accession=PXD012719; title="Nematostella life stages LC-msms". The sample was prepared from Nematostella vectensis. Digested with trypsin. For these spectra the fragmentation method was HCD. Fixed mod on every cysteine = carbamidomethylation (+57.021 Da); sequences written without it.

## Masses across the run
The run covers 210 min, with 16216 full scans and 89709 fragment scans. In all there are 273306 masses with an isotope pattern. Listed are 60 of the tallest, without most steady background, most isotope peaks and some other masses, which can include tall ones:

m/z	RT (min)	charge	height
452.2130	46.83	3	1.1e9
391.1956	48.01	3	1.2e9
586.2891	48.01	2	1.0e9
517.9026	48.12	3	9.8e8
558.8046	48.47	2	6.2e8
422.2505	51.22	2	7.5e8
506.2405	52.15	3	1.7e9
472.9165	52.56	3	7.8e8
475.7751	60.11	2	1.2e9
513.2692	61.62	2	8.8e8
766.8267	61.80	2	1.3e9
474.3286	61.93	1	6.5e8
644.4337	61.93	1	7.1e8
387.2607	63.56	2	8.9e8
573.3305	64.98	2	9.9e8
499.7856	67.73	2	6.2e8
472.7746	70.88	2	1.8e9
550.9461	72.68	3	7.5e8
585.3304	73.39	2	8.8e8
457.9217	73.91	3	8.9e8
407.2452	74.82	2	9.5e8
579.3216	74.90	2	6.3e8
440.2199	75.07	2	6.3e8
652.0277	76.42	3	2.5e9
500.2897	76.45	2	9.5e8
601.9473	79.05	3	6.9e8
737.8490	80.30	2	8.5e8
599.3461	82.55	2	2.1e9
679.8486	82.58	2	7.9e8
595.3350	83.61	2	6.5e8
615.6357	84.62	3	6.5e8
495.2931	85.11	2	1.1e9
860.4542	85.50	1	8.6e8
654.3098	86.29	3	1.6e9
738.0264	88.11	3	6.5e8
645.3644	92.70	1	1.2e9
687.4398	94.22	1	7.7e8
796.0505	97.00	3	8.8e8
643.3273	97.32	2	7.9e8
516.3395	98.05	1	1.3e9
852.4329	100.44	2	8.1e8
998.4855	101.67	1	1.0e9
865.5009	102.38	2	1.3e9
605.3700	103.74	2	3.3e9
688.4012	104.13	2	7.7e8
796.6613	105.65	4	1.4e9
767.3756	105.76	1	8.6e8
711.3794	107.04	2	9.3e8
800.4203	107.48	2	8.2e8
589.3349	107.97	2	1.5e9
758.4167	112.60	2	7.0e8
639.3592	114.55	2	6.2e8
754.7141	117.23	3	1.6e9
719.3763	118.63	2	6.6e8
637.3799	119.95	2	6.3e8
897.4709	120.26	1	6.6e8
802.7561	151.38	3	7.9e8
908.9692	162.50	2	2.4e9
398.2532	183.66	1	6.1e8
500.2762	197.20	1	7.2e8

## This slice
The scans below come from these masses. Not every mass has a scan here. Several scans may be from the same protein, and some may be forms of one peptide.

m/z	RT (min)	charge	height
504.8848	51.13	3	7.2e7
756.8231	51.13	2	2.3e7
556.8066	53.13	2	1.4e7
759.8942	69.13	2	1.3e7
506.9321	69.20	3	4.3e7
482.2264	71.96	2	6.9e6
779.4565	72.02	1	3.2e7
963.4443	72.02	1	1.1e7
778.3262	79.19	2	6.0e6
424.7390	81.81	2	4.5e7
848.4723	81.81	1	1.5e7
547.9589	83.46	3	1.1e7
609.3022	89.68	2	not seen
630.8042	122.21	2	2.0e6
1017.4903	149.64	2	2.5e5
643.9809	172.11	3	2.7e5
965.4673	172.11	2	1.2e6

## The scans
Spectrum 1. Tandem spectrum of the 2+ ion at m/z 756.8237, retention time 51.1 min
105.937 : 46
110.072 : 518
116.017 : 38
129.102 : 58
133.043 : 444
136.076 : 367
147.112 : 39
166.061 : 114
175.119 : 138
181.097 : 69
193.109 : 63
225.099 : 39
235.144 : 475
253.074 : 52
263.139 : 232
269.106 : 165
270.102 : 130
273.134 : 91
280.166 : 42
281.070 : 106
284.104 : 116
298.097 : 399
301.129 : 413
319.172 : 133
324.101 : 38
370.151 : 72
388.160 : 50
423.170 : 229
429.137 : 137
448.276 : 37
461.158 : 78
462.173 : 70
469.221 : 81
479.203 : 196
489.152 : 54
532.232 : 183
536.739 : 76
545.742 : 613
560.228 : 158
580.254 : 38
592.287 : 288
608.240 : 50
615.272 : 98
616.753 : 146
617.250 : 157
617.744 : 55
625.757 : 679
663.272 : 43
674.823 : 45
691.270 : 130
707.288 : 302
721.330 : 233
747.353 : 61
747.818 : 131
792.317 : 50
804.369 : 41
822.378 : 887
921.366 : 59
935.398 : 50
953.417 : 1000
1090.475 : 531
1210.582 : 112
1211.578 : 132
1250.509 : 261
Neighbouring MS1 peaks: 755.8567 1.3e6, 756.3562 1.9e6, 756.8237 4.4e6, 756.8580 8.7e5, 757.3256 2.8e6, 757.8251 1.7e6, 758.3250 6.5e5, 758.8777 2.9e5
Peak labels: 175.12 [y1] | 319.17 [y3] | 479.20 [y4] | 592.29 [y5] | 721.33 [y6] | 822.38 [y7] | 953.42 [y8] | 1090.48 [y9] | 545.74 [y9^2+] | 1250.51 [y10] | 625.76 [y10^2+] | 707.29 [y11^2+] | 263.14 [b2] | 423.17 [b3] | 560.23 [b4] | 691.27 [b5] | 792.32 [b6] | 921.37 [b7] | 462.17 [y4-17] | 804.37 [y7-18] | 536.74 [y9-18^2+] | 616.75 [y10-18^2+] | 617.25 [b10-18^2+] | 235.14 [a2] | 532.23 [a4] | 663.27 [a5] | 747.82 [prec-18^2+] | 269.11 [int. HM] | 270.10 [int. CH-28] | 298.10 [int. CH] | 324.10 [int. YC] | 370.15 [int. HMT] | 429.14 [int. CHM] | 461.16 [int. YCH] | 110.07 [imm H] | 133.04 [imm C(cam)] | 136.08 [imm Y]
Sequence: VYCHMTEICGSR (near certain, 99%)
Source protein: Fibrinogen C-terminal domain-containing protein (NEMVEDRAFT_v1g248548, A7T1U4)

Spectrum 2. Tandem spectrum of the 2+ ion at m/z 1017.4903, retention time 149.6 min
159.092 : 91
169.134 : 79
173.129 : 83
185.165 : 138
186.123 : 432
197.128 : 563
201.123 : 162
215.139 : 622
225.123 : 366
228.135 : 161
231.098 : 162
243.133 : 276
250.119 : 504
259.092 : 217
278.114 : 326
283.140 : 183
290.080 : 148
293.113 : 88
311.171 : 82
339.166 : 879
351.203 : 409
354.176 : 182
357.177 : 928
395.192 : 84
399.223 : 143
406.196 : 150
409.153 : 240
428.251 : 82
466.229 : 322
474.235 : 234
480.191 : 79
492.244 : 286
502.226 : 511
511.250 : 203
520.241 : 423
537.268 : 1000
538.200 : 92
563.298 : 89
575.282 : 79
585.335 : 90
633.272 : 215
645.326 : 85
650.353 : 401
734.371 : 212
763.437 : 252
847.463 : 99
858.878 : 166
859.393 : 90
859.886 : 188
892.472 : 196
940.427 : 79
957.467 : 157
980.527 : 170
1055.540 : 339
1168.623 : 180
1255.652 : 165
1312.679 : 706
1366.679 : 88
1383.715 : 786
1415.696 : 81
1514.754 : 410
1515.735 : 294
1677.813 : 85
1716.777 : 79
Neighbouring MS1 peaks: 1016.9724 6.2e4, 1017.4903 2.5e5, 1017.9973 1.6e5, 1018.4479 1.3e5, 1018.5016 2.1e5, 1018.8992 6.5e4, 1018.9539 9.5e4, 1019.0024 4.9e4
Peak labels: 351.20 [y3] | 466.23 [y4] | 537.27 [y5] | 650.35 [y6] | 763.44 [y7] | 892.47 [y8] | 1055.54 [y9] | 1168.62 [y10] | 1255.65 [y11] | 1312.68 [y12] | 1383.72 [y13] | 1514.75 [y14] | 1677.81 [y15] | 243.13 [b2] | 357.18 [b3] | 520.24 [b4] | 1366.68 [y13-17] | 225.12 [b2-18] | 339.17 [b3-18] | 502.23 [b4-18] | 633.27 [b5-18] | 215.14 [a2] | 492.24 [a4] | 173.13 [int. SL-28] | 186.12 [int. GK] | 201.12 [int. SL] | 228.14 [int. IN] | 250.12 [int. NY-28] | 278.11 [int. NY] | 293.11 [int. YE] | 406.20 [int. LYE] | 409.15 [int. NYM] | 480.19 [int. NYMA]
Sequence: EINYMAGSLYELIADGKF (very likely, 90%)
Source protein: Fibrinogen C-terminal domain-containing protein (NEMVEDRAFT_v1g248548, A7T1U4)

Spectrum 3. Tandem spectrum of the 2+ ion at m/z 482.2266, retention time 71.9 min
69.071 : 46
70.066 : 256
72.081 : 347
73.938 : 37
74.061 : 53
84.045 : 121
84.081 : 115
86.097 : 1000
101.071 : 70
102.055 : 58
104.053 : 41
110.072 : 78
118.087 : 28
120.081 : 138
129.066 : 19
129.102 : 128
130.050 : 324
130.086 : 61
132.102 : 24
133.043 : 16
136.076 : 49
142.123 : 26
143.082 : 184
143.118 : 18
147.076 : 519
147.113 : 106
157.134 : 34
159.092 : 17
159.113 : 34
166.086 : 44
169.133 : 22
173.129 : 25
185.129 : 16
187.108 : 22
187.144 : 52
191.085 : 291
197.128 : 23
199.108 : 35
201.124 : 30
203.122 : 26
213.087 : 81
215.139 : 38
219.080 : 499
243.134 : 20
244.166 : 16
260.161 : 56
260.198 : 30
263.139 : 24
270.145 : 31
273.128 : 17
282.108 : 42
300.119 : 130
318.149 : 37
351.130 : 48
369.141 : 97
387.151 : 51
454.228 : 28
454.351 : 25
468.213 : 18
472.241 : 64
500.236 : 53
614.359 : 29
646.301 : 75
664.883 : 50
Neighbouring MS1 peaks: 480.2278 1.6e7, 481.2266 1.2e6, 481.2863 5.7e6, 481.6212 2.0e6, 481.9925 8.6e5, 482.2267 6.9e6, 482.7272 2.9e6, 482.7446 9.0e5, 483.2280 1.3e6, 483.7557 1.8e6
Peak labels: 147.08 [y1] | 260.16 [y2] | 646.30 [y6] | 219.08 [b2] | 318.15 [b3] | 129.07 [y1-18] | 130.05 [y1-17] | 243.13 [y2-17] | 191.09 [a2] | 169.13 [int. VP-28] | 173.13 [int. SL-28] | 197.13 [int. VP] | 201.12 [int. SL] | 213.09 [int. PD] | 282.11 [int. PDS-18] | 300.12 [int. PDS] | 387.15 [int. PDSS] | 500.24 [int. PDSSL] | 70.07 [imm P] | 72.08 [imm V] | 84.05 [imm Q-17] | 86.10 [imm L/I] | 101.07 [imm Q] | 104.05 [imm M]
Sequence: SMVPDSSLQ (very likely, 90%)
Source protein: Fibrinogen C-terminal domain-containing protein (NEMVEDRAFT_v1g248548, A7T1U4)

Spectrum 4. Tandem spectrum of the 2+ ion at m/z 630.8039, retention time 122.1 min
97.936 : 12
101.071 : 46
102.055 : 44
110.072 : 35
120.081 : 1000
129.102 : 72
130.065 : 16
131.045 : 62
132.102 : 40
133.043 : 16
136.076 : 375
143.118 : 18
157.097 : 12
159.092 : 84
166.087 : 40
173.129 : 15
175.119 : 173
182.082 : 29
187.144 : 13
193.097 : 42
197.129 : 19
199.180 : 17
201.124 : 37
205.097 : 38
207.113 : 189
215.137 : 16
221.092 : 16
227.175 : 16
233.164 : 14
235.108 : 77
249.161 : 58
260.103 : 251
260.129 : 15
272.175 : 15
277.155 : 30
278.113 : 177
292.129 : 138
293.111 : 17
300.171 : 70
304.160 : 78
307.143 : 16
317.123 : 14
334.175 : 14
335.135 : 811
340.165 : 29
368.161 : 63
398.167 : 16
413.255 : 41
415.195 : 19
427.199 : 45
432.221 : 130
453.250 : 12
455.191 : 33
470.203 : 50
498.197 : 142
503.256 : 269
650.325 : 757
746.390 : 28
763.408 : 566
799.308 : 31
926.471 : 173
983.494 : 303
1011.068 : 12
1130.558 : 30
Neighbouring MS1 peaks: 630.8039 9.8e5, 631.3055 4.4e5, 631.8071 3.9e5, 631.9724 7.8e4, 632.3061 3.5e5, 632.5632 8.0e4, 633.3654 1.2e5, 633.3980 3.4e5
Peak labels: 175.12 [y1] | 304.16 [y2] | 432.22 [y3] | 503.26 [y4] | 650.33 [y5] | 763.41 [y6] | 926.47 [y7] | 983.49 [y8] | 1130.56 [y9] | 131.05 [b1] | 278.11 [b2] | 335.14 [b3] | 498.20 [b4] | 415.20 [y3-17] | 260.10 [b2-18] | 317.12 [b3-18] | 307.14 [a3] | 470.20 [a4] | 193.10 [int. GY-28] | 205.10 [int. FG] | 221.09 [int. GY] | 249.16 [int. YI-28] | 277.16 [int. YI] | 334.18 [int. GYI] | 368.16 [int. FGY] | 101.07 [imm Q] | 102.06 [imm E] | 120.08 [imm F] | 136.08 [imm Y]
Sequence: (+43.01)-SFGYIFAQER (very likely, 90%)
Source protein: Fibrinogen C-terminal domain-containing protein (NEMVEDRAFT_v1g248548, A7T1U4)

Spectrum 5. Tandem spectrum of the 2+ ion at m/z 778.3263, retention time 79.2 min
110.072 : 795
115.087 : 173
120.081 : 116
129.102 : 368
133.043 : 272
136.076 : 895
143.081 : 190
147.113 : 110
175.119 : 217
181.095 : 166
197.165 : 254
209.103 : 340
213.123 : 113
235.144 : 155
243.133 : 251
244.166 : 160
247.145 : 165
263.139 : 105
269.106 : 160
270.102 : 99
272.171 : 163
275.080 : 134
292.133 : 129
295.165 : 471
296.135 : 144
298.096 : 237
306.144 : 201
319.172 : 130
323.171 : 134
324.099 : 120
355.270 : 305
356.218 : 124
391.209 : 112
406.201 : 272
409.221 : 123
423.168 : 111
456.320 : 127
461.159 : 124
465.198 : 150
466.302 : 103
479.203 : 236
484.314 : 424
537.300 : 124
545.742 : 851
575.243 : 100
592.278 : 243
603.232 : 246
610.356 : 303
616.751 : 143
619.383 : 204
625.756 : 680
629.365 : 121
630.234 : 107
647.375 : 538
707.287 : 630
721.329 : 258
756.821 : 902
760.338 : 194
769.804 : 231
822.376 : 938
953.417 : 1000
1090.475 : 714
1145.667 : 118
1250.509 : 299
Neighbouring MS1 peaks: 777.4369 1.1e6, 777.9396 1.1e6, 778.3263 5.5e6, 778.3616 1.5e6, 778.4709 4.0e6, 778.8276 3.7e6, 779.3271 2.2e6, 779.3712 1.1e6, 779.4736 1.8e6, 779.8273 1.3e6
Relative to scan 1, this peptide measures about 43.01 Da heavier. The peaks in common include that scan's y6, y7, y8, y9, y9^2+, y10, y10^2+ and y11^2+. Shifted by that mass: scan 1's b2 to 306.14, b4 to 603.23.
Peak labels: 175.12 [y1] | 319.17 [y3] | 479.20 [y4] | 721.33 [y6] | 822.38 [y7] | 953.42 [y8] | 1090.48 [y9] | 545.74 [y9^2+] | 1250.51 [y10] | 625.76 [y10^2+] | 707.29 [y11^2+] | 143.08 [b1] | 306.14 [b2] | 603.23 [b4] | 616.75 [y10-18^2+] | 115.09 [a1] | 575.24 [a4] | 769.80 [prec-17^2+] | 243.13 [int. EI] | 269.11 [int. HM] | 270.10 [int. CH-28] | 298.10 [int. CH] | 324.10 [int. YC] | 461.16 [int. YCH] | 110.07 [imm H] | 133.04 [imm C(cam)] | 136.08 [imm Y]
Sequence: (+43.01)-VYCHMTEICGSR (very likely, 85%) / none of these (long shot, 15%)
Source protein: Fibrinogen C-terminal domain-containing protein (NEMVEDRAFT_v1g248548, A7T1U4)

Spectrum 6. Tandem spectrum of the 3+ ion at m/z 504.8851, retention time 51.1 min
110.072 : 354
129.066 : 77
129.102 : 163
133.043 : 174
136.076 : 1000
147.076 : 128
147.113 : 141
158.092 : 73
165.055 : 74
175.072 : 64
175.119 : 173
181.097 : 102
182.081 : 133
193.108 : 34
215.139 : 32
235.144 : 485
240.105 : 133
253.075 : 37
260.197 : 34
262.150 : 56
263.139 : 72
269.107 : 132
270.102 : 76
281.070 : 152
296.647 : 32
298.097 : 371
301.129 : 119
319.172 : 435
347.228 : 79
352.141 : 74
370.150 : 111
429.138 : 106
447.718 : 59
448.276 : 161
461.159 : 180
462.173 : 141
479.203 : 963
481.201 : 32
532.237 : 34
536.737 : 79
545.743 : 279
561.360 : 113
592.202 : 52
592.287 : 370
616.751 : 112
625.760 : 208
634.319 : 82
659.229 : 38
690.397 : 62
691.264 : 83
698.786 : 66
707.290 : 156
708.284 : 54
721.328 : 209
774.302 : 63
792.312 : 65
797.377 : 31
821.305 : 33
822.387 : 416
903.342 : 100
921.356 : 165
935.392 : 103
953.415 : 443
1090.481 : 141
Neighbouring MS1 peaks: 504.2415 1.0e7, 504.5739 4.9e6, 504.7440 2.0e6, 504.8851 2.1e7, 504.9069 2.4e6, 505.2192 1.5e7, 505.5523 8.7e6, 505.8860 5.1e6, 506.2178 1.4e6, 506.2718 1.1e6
Same neutral mass as scan 1, in a different charge state and at about the same time. The peaks in common include that scan's y5, y6, y7, y8, y9, y9^2+, y10^2+ and y11^2+.
Peak labels: 175.12 [y1] | 262.15 [y2] | 319.17 [y3] | 479.20 [y4] | 240.11 [y4^2+] | 592.29 [y5] | 296.65 [y5^2+] | 721.33 [y6] | 822.39 [y7] | 953.42 [y8] | 1090.48 [y9] | 545.74 [y9^2+] | 625.76 [y10^2+] | 707.29 [y11^2+] | 263.14 [b2] | 691.26 [b5] | 792.31 [b6] | 921.36 [b7] | 158.09 [y1-17] | 462.17 [y4-17] | 536.74 [y9-18^2+] | 616.75 [y10-18^2+] | 698.79 [y11-17^2+] | 774.30 [b6-18] | 903.34 [b7-18] | 235.14 [a2] | 269.11 [int. HM] | 270.10 [int. CH-28] | 298.10 [int. CH] | 429.14 [int. CHM] | 461.16 [int. YCH] | 592.20 [int. YCHM] | 110.07 [imm H] | 133.04 [imm C(cam)] | 136.08 [imm Y]
Sequence: VYCHMTEICGSR (near certain, 99%)
Source protein: Fibrinogen C-terminal domain-containing protein (NEMVEDRAFT_v1g248548, A7T1U4)

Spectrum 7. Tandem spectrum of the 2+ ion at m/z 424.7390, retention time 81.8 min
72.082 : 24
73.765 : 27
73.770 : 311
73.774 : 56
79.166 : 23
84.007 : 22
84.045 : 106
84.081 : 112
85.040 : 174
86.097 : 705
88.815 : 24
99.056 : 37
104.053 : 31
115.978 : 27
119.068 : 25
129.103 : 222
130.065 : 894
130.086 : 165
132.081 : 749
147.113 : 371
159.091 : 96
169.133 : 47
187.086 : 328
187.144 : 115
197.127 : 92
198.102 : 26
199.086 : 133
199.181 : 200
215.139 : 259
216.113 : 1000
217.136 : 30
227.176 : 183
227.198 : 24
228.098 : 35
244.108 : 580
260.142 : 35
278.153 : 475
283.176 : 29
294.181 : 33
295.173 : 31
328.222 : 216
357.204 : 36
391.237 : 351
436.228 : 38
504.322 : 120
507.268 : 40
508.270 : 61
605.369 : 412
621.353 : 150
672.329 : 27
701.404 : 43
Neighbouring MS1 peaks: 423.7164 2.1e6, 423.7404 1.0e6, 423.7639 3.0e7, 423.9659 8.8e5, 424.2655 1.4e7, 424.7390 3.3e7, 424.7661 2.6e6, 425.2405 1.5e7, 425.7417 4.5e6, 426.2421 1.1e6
Peak labels: 147.11 [y1] | 278.15 [y2] | 391.24 [y3] | 504.32 [y4] | 605.37 [y5] | 244.11 [b2] | 129.10 [y1-18] | 130.09 [y1-17] | 260.14 [y2-18] | 294.18 [y5-18^2+] | 216.11 [a2] | 187.14 [int. TI-28] | 197.13 [int. TI-18] | 199.18 [int. II-28] | 215.14 [int. TI] | 227.18 [int. II] | 328.22 [int. TII] | 84.08 [imm K-17] | 86.10 [imm L/I] | 104.05 [imm M] | 159.09 [imm W]
Sequence: GWTIIMK (near certain, 98%)
Source protein: Fibrinogen C-terminal domain-containing protein (NEMVEDRAFT_v1g248548, A7T1U4)

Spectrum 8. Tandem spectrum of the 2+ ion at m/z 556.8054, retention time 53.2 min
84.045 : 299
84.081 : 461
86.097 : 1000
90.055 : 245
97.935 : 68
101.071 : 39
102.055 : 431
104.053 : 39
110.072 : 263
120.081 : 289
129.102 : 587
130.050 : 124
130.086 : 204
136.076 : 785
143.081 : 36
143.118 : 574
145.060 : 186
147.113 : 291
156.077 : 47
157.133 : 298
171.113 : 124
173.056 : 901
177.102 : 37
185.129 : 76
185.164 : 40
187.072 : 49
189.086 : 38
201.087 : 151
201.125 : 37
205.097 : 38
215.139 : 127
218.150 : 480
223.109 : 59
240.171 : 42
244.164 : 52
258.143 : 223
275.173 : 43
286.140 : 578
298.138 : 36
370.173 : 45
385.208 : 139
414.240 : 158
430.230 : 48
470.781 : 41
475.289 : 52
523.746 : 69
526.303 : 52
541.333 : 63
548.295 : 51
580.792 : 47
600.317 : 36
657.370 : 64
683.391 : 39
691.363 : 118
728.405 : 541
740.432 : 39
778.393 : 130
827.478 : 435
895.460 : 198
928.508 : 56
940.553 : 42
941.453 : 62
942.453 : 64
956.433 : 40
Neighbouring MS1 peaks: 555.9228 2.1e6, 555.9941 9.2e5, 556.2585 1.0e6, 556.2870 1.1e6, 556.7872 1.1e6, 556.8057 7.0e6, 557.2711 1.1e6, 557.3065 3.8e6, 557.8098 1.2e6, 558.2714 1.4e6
Peak labels: 147.11 [y1] | 218.15 [y2] | 430.23 [y4] | 657.37 [y6] | 728.41 [y7] | 827.48 [y8] | 414.24 [y8^2+] | 940.55 [y9] | 470.78 [y9^2+] | 173.06 [b1] | 286.14 [b2] | 385.21 [b3] | 895.46 [b8] | 129.10 [y1-18] | 130.09 [y1-17] | 201.13 [y2-17] | 145.06 [a1] | 258.14 [a2] | 548.30 [prec-17^2+] | 143.08 [int. AA] | 143.12 [int. VA-28] | 171.11 [int. VA] | 187.07 [int. DA] | 84.05 [imm E-18] | 84.08 [imm K-17] | 86.10 [imm L/I] | 102.06 [imm E]
Sequence: (+43.01)-EIVAARPDAK (very likely, 90%)
Source protein: Fibrinogen C-terminal domain-containing protein (NEMVEDRAFT_v1g248548, A7T1U4)

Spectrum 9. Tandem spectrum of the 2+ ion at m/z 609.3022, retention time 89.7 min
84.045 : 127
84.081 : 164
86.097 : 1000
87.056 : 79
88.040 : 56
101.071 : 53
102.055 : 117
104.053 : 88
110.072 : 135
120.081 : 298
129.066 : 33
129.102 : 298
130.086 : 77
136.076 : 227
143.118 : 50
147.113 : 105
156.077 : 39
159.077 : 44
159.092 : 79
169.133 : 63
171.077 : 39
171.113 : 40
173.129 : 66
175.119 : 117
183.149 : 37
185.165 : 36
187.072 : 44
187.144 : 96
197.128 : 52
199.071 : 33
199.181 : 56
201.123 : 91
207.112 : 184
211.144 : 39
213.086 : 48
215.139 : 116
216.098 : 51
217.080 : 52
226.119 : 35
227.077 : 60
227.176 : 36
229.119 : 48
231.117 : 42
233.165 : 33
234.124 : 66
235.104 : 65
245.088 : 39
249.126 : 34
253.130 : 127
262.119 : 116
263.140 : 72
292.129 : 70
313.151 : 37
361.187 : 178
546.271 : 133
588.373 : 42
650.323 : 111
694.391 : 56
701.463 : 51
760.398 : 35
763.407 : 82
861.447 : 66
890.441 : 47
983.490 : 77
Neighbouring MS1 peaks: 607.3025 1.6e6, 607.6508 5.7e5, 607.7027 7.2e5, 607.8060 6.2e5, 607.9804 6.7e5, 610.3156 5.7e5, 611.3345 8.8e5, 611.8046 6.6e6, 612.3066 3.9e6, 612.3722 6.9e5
Compared with scan 4, the neutral mass is about 43.00 Da lighter. Recurring here: scan 4's y1, y5, y6 and y8. Moved by the same mass: that scan's b2 to 235.10, b3 to 292.13.
Peak labels: 175.12 [y1] | 650.32 [y5] | 763.41 [y6] | 983.49 [y8] | 235.10 [b2] | 292.13 [b3] | 207.11 [a2] | 84.05 [imm E-18] | 86.10 [imm L/I] | 101.07 [imm Q] | 102.06 [imm E] | 120.08 [imm F] | 136.08 [imm Y]
Sequence: SFGYIFAQER (near certain, 98%)
Source protein: Fibrinogen C-terminal domain-containing protein (NEMVEDRAFT_v1g248548, A7T1U4)

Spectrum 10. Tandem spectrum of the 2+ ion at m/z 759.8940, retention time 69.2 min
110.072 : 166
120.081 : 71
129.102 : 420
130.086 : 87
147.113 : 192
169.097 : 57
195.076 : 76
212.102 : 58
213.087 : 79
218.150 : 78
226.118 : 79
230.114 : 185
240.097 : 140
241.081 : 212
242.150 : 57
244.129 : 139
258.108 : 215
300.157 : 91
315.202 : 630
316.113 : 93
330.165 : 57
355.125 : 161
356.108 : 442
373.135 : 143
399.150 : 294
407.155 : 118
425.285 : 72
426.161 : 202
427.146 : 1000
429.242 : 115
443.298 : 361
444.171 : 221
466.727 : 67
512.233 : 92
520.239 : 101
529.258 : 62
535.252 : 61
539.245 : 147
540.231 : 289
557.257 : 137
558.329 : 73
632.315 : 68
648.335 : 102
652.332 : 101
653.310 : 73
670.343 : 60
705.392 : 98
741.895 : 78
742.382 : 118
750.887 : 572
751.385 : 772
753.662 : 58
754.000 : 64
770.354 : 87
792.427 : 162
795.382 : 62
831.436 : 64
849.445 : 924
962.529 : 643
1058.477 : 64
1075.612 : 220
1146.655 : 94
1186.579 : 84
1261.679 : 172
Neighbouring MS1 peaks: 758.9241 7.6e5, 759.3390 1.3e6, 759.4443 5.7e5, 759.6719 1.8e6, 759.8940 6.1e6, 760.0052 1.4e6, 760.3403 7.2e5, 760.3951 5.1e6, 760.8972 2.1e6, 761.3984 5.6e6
Peak labels: 147.11 [y1] | 218.15 [y2] | 315.20 [y3] | 443.30 [y4] | 558.33 [y5] | 705.39 [y6] | 792.43 [y7] | 849.45 [y8] | 962.53 [y9] | 1075.61 [y10] | 1146.66 [y11] | 1261.68 [y12] | 258.11 [b2] | 373.14 [b3] | 444.17 [b4] | 557.26 [b5] | 670.34 [b6] | 129.10 [y1-18] | 130.09 [y1-17] | 425.29 [y4-18] | 831.44 [y8-18] | 240.10 [b2-18] | 241.08 [b2-17] | 355.13 [b3-18] | 356.11 [b3-17] | 426.16 [b4-18] | 427.15 [b4-17] | 539.25 [b5-18] | 540.23 [b5-17] | 652.33 [b6-18] | 653.31 [b6-17] | 1058.48 [b10-18] | 1186.58 [b11-18] | 230.11 [a2] | 529.26 [a5] | 750.89 [prec-18^2+] | 751.39 [prec-17^2+] | 169.10 [int. PA] | 244.13 [int. DK] | 300.16 [int. DAL] | 316.11 [int. EDA] | 407.16 [int. GSFD] | 120.08 [imm F]
Sequence: QEDALLGSFDKPAK (near certain, 99%)
Source protein: Fibrinogen C-terminal domain-containing protein (NEMVEDRAFT_v1g248548, A7T1U4)

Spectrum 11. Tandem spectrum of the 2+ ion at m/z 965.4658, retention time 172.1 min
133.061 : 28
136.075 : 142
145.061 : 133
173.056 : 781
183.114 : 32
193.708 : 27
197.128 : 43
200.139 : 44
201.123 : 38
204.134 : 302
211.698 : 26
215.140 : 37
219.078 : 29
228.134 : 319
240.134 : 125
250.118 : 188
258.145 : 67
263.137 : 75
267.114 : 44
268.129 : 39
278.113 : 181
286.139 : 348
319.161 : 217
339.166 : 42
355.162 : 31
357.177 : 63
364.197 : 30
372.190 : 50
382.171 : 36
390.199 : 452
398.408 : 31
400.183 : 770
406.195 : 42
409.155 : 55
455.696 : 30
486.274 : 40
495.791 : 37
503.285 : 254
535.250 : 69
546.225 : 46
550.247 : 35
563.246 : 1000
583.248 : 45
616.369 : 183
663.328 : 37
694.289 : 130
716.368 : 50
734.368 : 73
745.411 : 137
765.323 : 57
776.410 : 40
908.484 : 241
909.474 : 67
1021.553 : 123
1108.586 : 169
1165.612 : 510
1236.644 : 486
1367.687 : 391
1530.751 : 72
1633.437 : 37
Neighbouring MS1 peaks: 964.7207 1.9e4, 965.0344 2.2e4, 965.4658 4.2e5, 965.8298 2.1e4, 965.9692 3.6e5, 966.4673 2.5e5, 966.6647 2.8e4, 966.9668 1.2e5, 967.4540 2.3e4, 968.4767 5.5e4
Peak labels: 204.13 [y2] | 319.16 [y3] | 390.20 [y4] | 503.29 [y5] | 616.37 [y6] | 745.41 [y7] | 1021.55 [y9] | 1108.59 [y10] | 1165.61 [y11] | 1236.64 [y12] | 1367.69 [y13] | 1530.75 [y14] | 173.06 [b1] | 286.14 [b2] | 400.18 [b3] | 563.25 [b4] | 694.29 [b5] | 765.32 [b6] | 268.13 [b2-18] | 382.17 [b3-18] | 546.23 [b4-17] | 145.06 [a1] | 258.15 [a2] | 372.19 [a3] | 535.25 [a4] | 183.11 [int. SL-18] | 200.14 [int. IN-28] | 201.12 [int. SL] | 228.13 [int. IN] | 250.12 [int. NY-28] | 278.11 [int. NY] | 357.18 [int. IADG] | 406.20 [int. LYE] | 409.16 [int. NYM] | 136.08 [imm Y]
Sequence: (+43.01)-EINYMAGSLYELIADGK (very likely, 90%)
Source protein: Fibrinogen C-terminal domain-containing protein (NEMVEDRAFT_v1g248548, A7T1U4)

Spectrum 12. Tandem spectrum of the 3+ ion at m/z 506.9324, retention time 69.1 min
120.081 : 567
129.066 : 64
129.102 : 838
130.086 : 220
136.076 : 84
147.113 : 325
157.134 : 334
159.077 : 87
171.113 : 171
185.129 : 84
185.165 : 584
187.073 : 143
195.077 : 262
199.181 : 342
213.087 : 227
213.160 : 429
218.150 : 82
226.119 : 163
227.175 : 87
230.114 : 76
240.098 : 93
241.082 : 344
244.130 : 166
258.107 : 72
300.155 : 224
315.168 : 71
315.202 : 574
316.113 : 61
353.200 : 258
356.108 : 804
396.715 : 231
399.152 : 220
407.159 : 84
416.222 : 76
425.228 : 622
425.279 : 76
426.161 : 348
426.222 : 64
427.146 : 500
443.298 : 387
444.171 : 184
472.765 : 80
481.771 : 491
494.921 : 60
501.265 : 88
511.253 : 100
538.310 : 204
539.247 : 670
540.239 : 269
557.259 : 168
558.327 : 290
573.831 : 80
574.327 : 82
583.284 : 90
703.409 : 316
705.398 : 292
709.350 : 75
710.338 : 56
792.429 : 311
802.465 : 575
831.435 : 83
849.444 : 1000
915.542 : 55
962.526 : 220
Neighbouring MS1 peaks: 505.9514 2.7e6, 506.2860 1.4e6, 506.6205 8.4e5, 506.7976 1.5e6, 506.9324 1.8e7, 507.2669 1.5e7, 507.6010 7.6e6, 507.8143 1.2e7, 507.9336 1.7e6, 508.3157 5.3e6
The same neutral mass as scan 10, at another charge and at about the same time. Shared peaks include scan 10's y2, y3, y4, y5, y6, y7, y8 and y9.
Peak labels: 147.11 [y1] | 218.15 [y2] | 315.20 [y3] | 443.30 [y4] | 558.33 [y5] | 705.40 [y6] | 353.20 [y6^2+] | 792.43 [y7] | 396.72 [y7^2+] | 849.44 [y8] | 425.23 [y8^2+] | 962.53 [y9] | 481.77 [y9^2+] | 538.31 [y10^2+] | 573.83 [y11^2+] | 258.11 [b2] | 444.17 [b4] | 557.26 [b5] | 129.10 [y1-18] | 130.09 [y1-17] | 831.44 [y8-18] | 416.22 [y8-18^2+] | 472.77 [y9-18^2+] | 240.10 [b2-18] | 241.08 [b2-17] | 356.11 [b3-17] | 426.16 [b4-18] | 427.15 [b4-17] | 539.25 [b5-18] | 540.24 [b5-17] | 709.35 [b7-18] | 710.34 [b7-17] | 230.11 [a2] | 501.27 [prec-17^3+] | 157.13 [int. AL-28] | 159.08 [int. DA-28] | 171.11 [int. LG] | 185.13 [int. AL] | 187.07 [int. DA] | 199.18 [int. LL-28] | 227.18 [int. LL] | 244.13 [int. DK] | 300.16 [int. DAL] | 316.11 [int. EDA] | 407.16 [int. GSFD] | 120.08 [imm F]
Sequence: QEDALLGSFDKPAK (near certain, 99%)
Source protein: Fibrinogen C-terminal domain-containing protein (NEMVEDRAFT_v1g248548, A7T1U4)

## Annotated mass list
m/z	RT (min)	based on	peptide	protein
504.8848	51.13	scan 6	VYCHMTEICGSR	Fibrinogen C-terminal domain-containing protein (A7T1U4)
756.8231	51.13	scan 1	VYCHMTEICGSR	Fibrinogen C-terminal domain-containing protein (A7T1U4)
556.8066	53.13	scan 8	(+43.01)-EIVAARPDAK	Fibrinogen C-terminal domain-containing protein (A7T1U4)
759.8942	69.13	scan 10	QEDALLGSFDKPAK	Fibrinogen C-terminal domain-containing protein (A7T1U4)
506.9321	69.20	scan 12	QEDALLGSFDKPAK	Fibrinogen C-terminal domain-containing protein (A7T1U4)
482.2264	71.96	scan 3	SMVPDSSLQ	Fibrinogen C-terminal domain-containing protein (A7T1U4)
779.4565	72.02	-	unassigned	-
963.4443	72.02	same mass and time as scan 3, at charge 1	SMVPDSSLQ	Fibrinogen C-terminal domain-containing protein (A7T1U4)
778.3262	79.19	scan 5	(+43.01)-VYCHMTEICGSR	Fibrinogen C-terminal domain-containing protein (A7T1U4)
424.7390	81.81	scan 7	GWTIIMK	Fibrinogen C-terminal domain-containing protein (A7T1U4)
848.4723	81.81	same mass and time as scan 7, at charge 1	GWTIIMK	Fibrinogen C-terminal domain-containing protein (A7T1U4)
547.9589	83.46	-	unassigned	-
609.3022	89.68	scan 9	SFGYIFAQER	Fibrinogen C-terminal domain-containing protein (A7T1U4)
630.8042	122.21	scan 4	(+43.01)-SFGYIFAQER	Fibrinogen C-terminal domain-containing protein (A7T1U4)
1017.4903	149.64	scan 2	EINYMAGSLYELIADGKF	Fibrinogen C-terminal domain-containing protein (A7T1U4)
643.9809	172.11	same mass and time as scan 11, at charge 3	(+43.01)-EINYMAGSLYELIADGK	Fibrinogen C-terminal domain-containing protein (A7T1U4)
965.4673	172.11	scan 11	(+43.01)-EINYMAGSLYELIADGK	Fibrinogen C-terminal domain-containing protein (A7T1U4)

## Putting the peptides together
- Scans 1, 2, 3, 4, 5, 6, 7, 8, 9, 10, 11 and 12: 8 peptides of Fibrinogen C-terminal domain-containing protein (NEMVEDRAFT_v1g248548, A7T1U4). These scans cover residues 240-257, 269-277, 355-378, 382-391 and 407-425 of its 606 residues.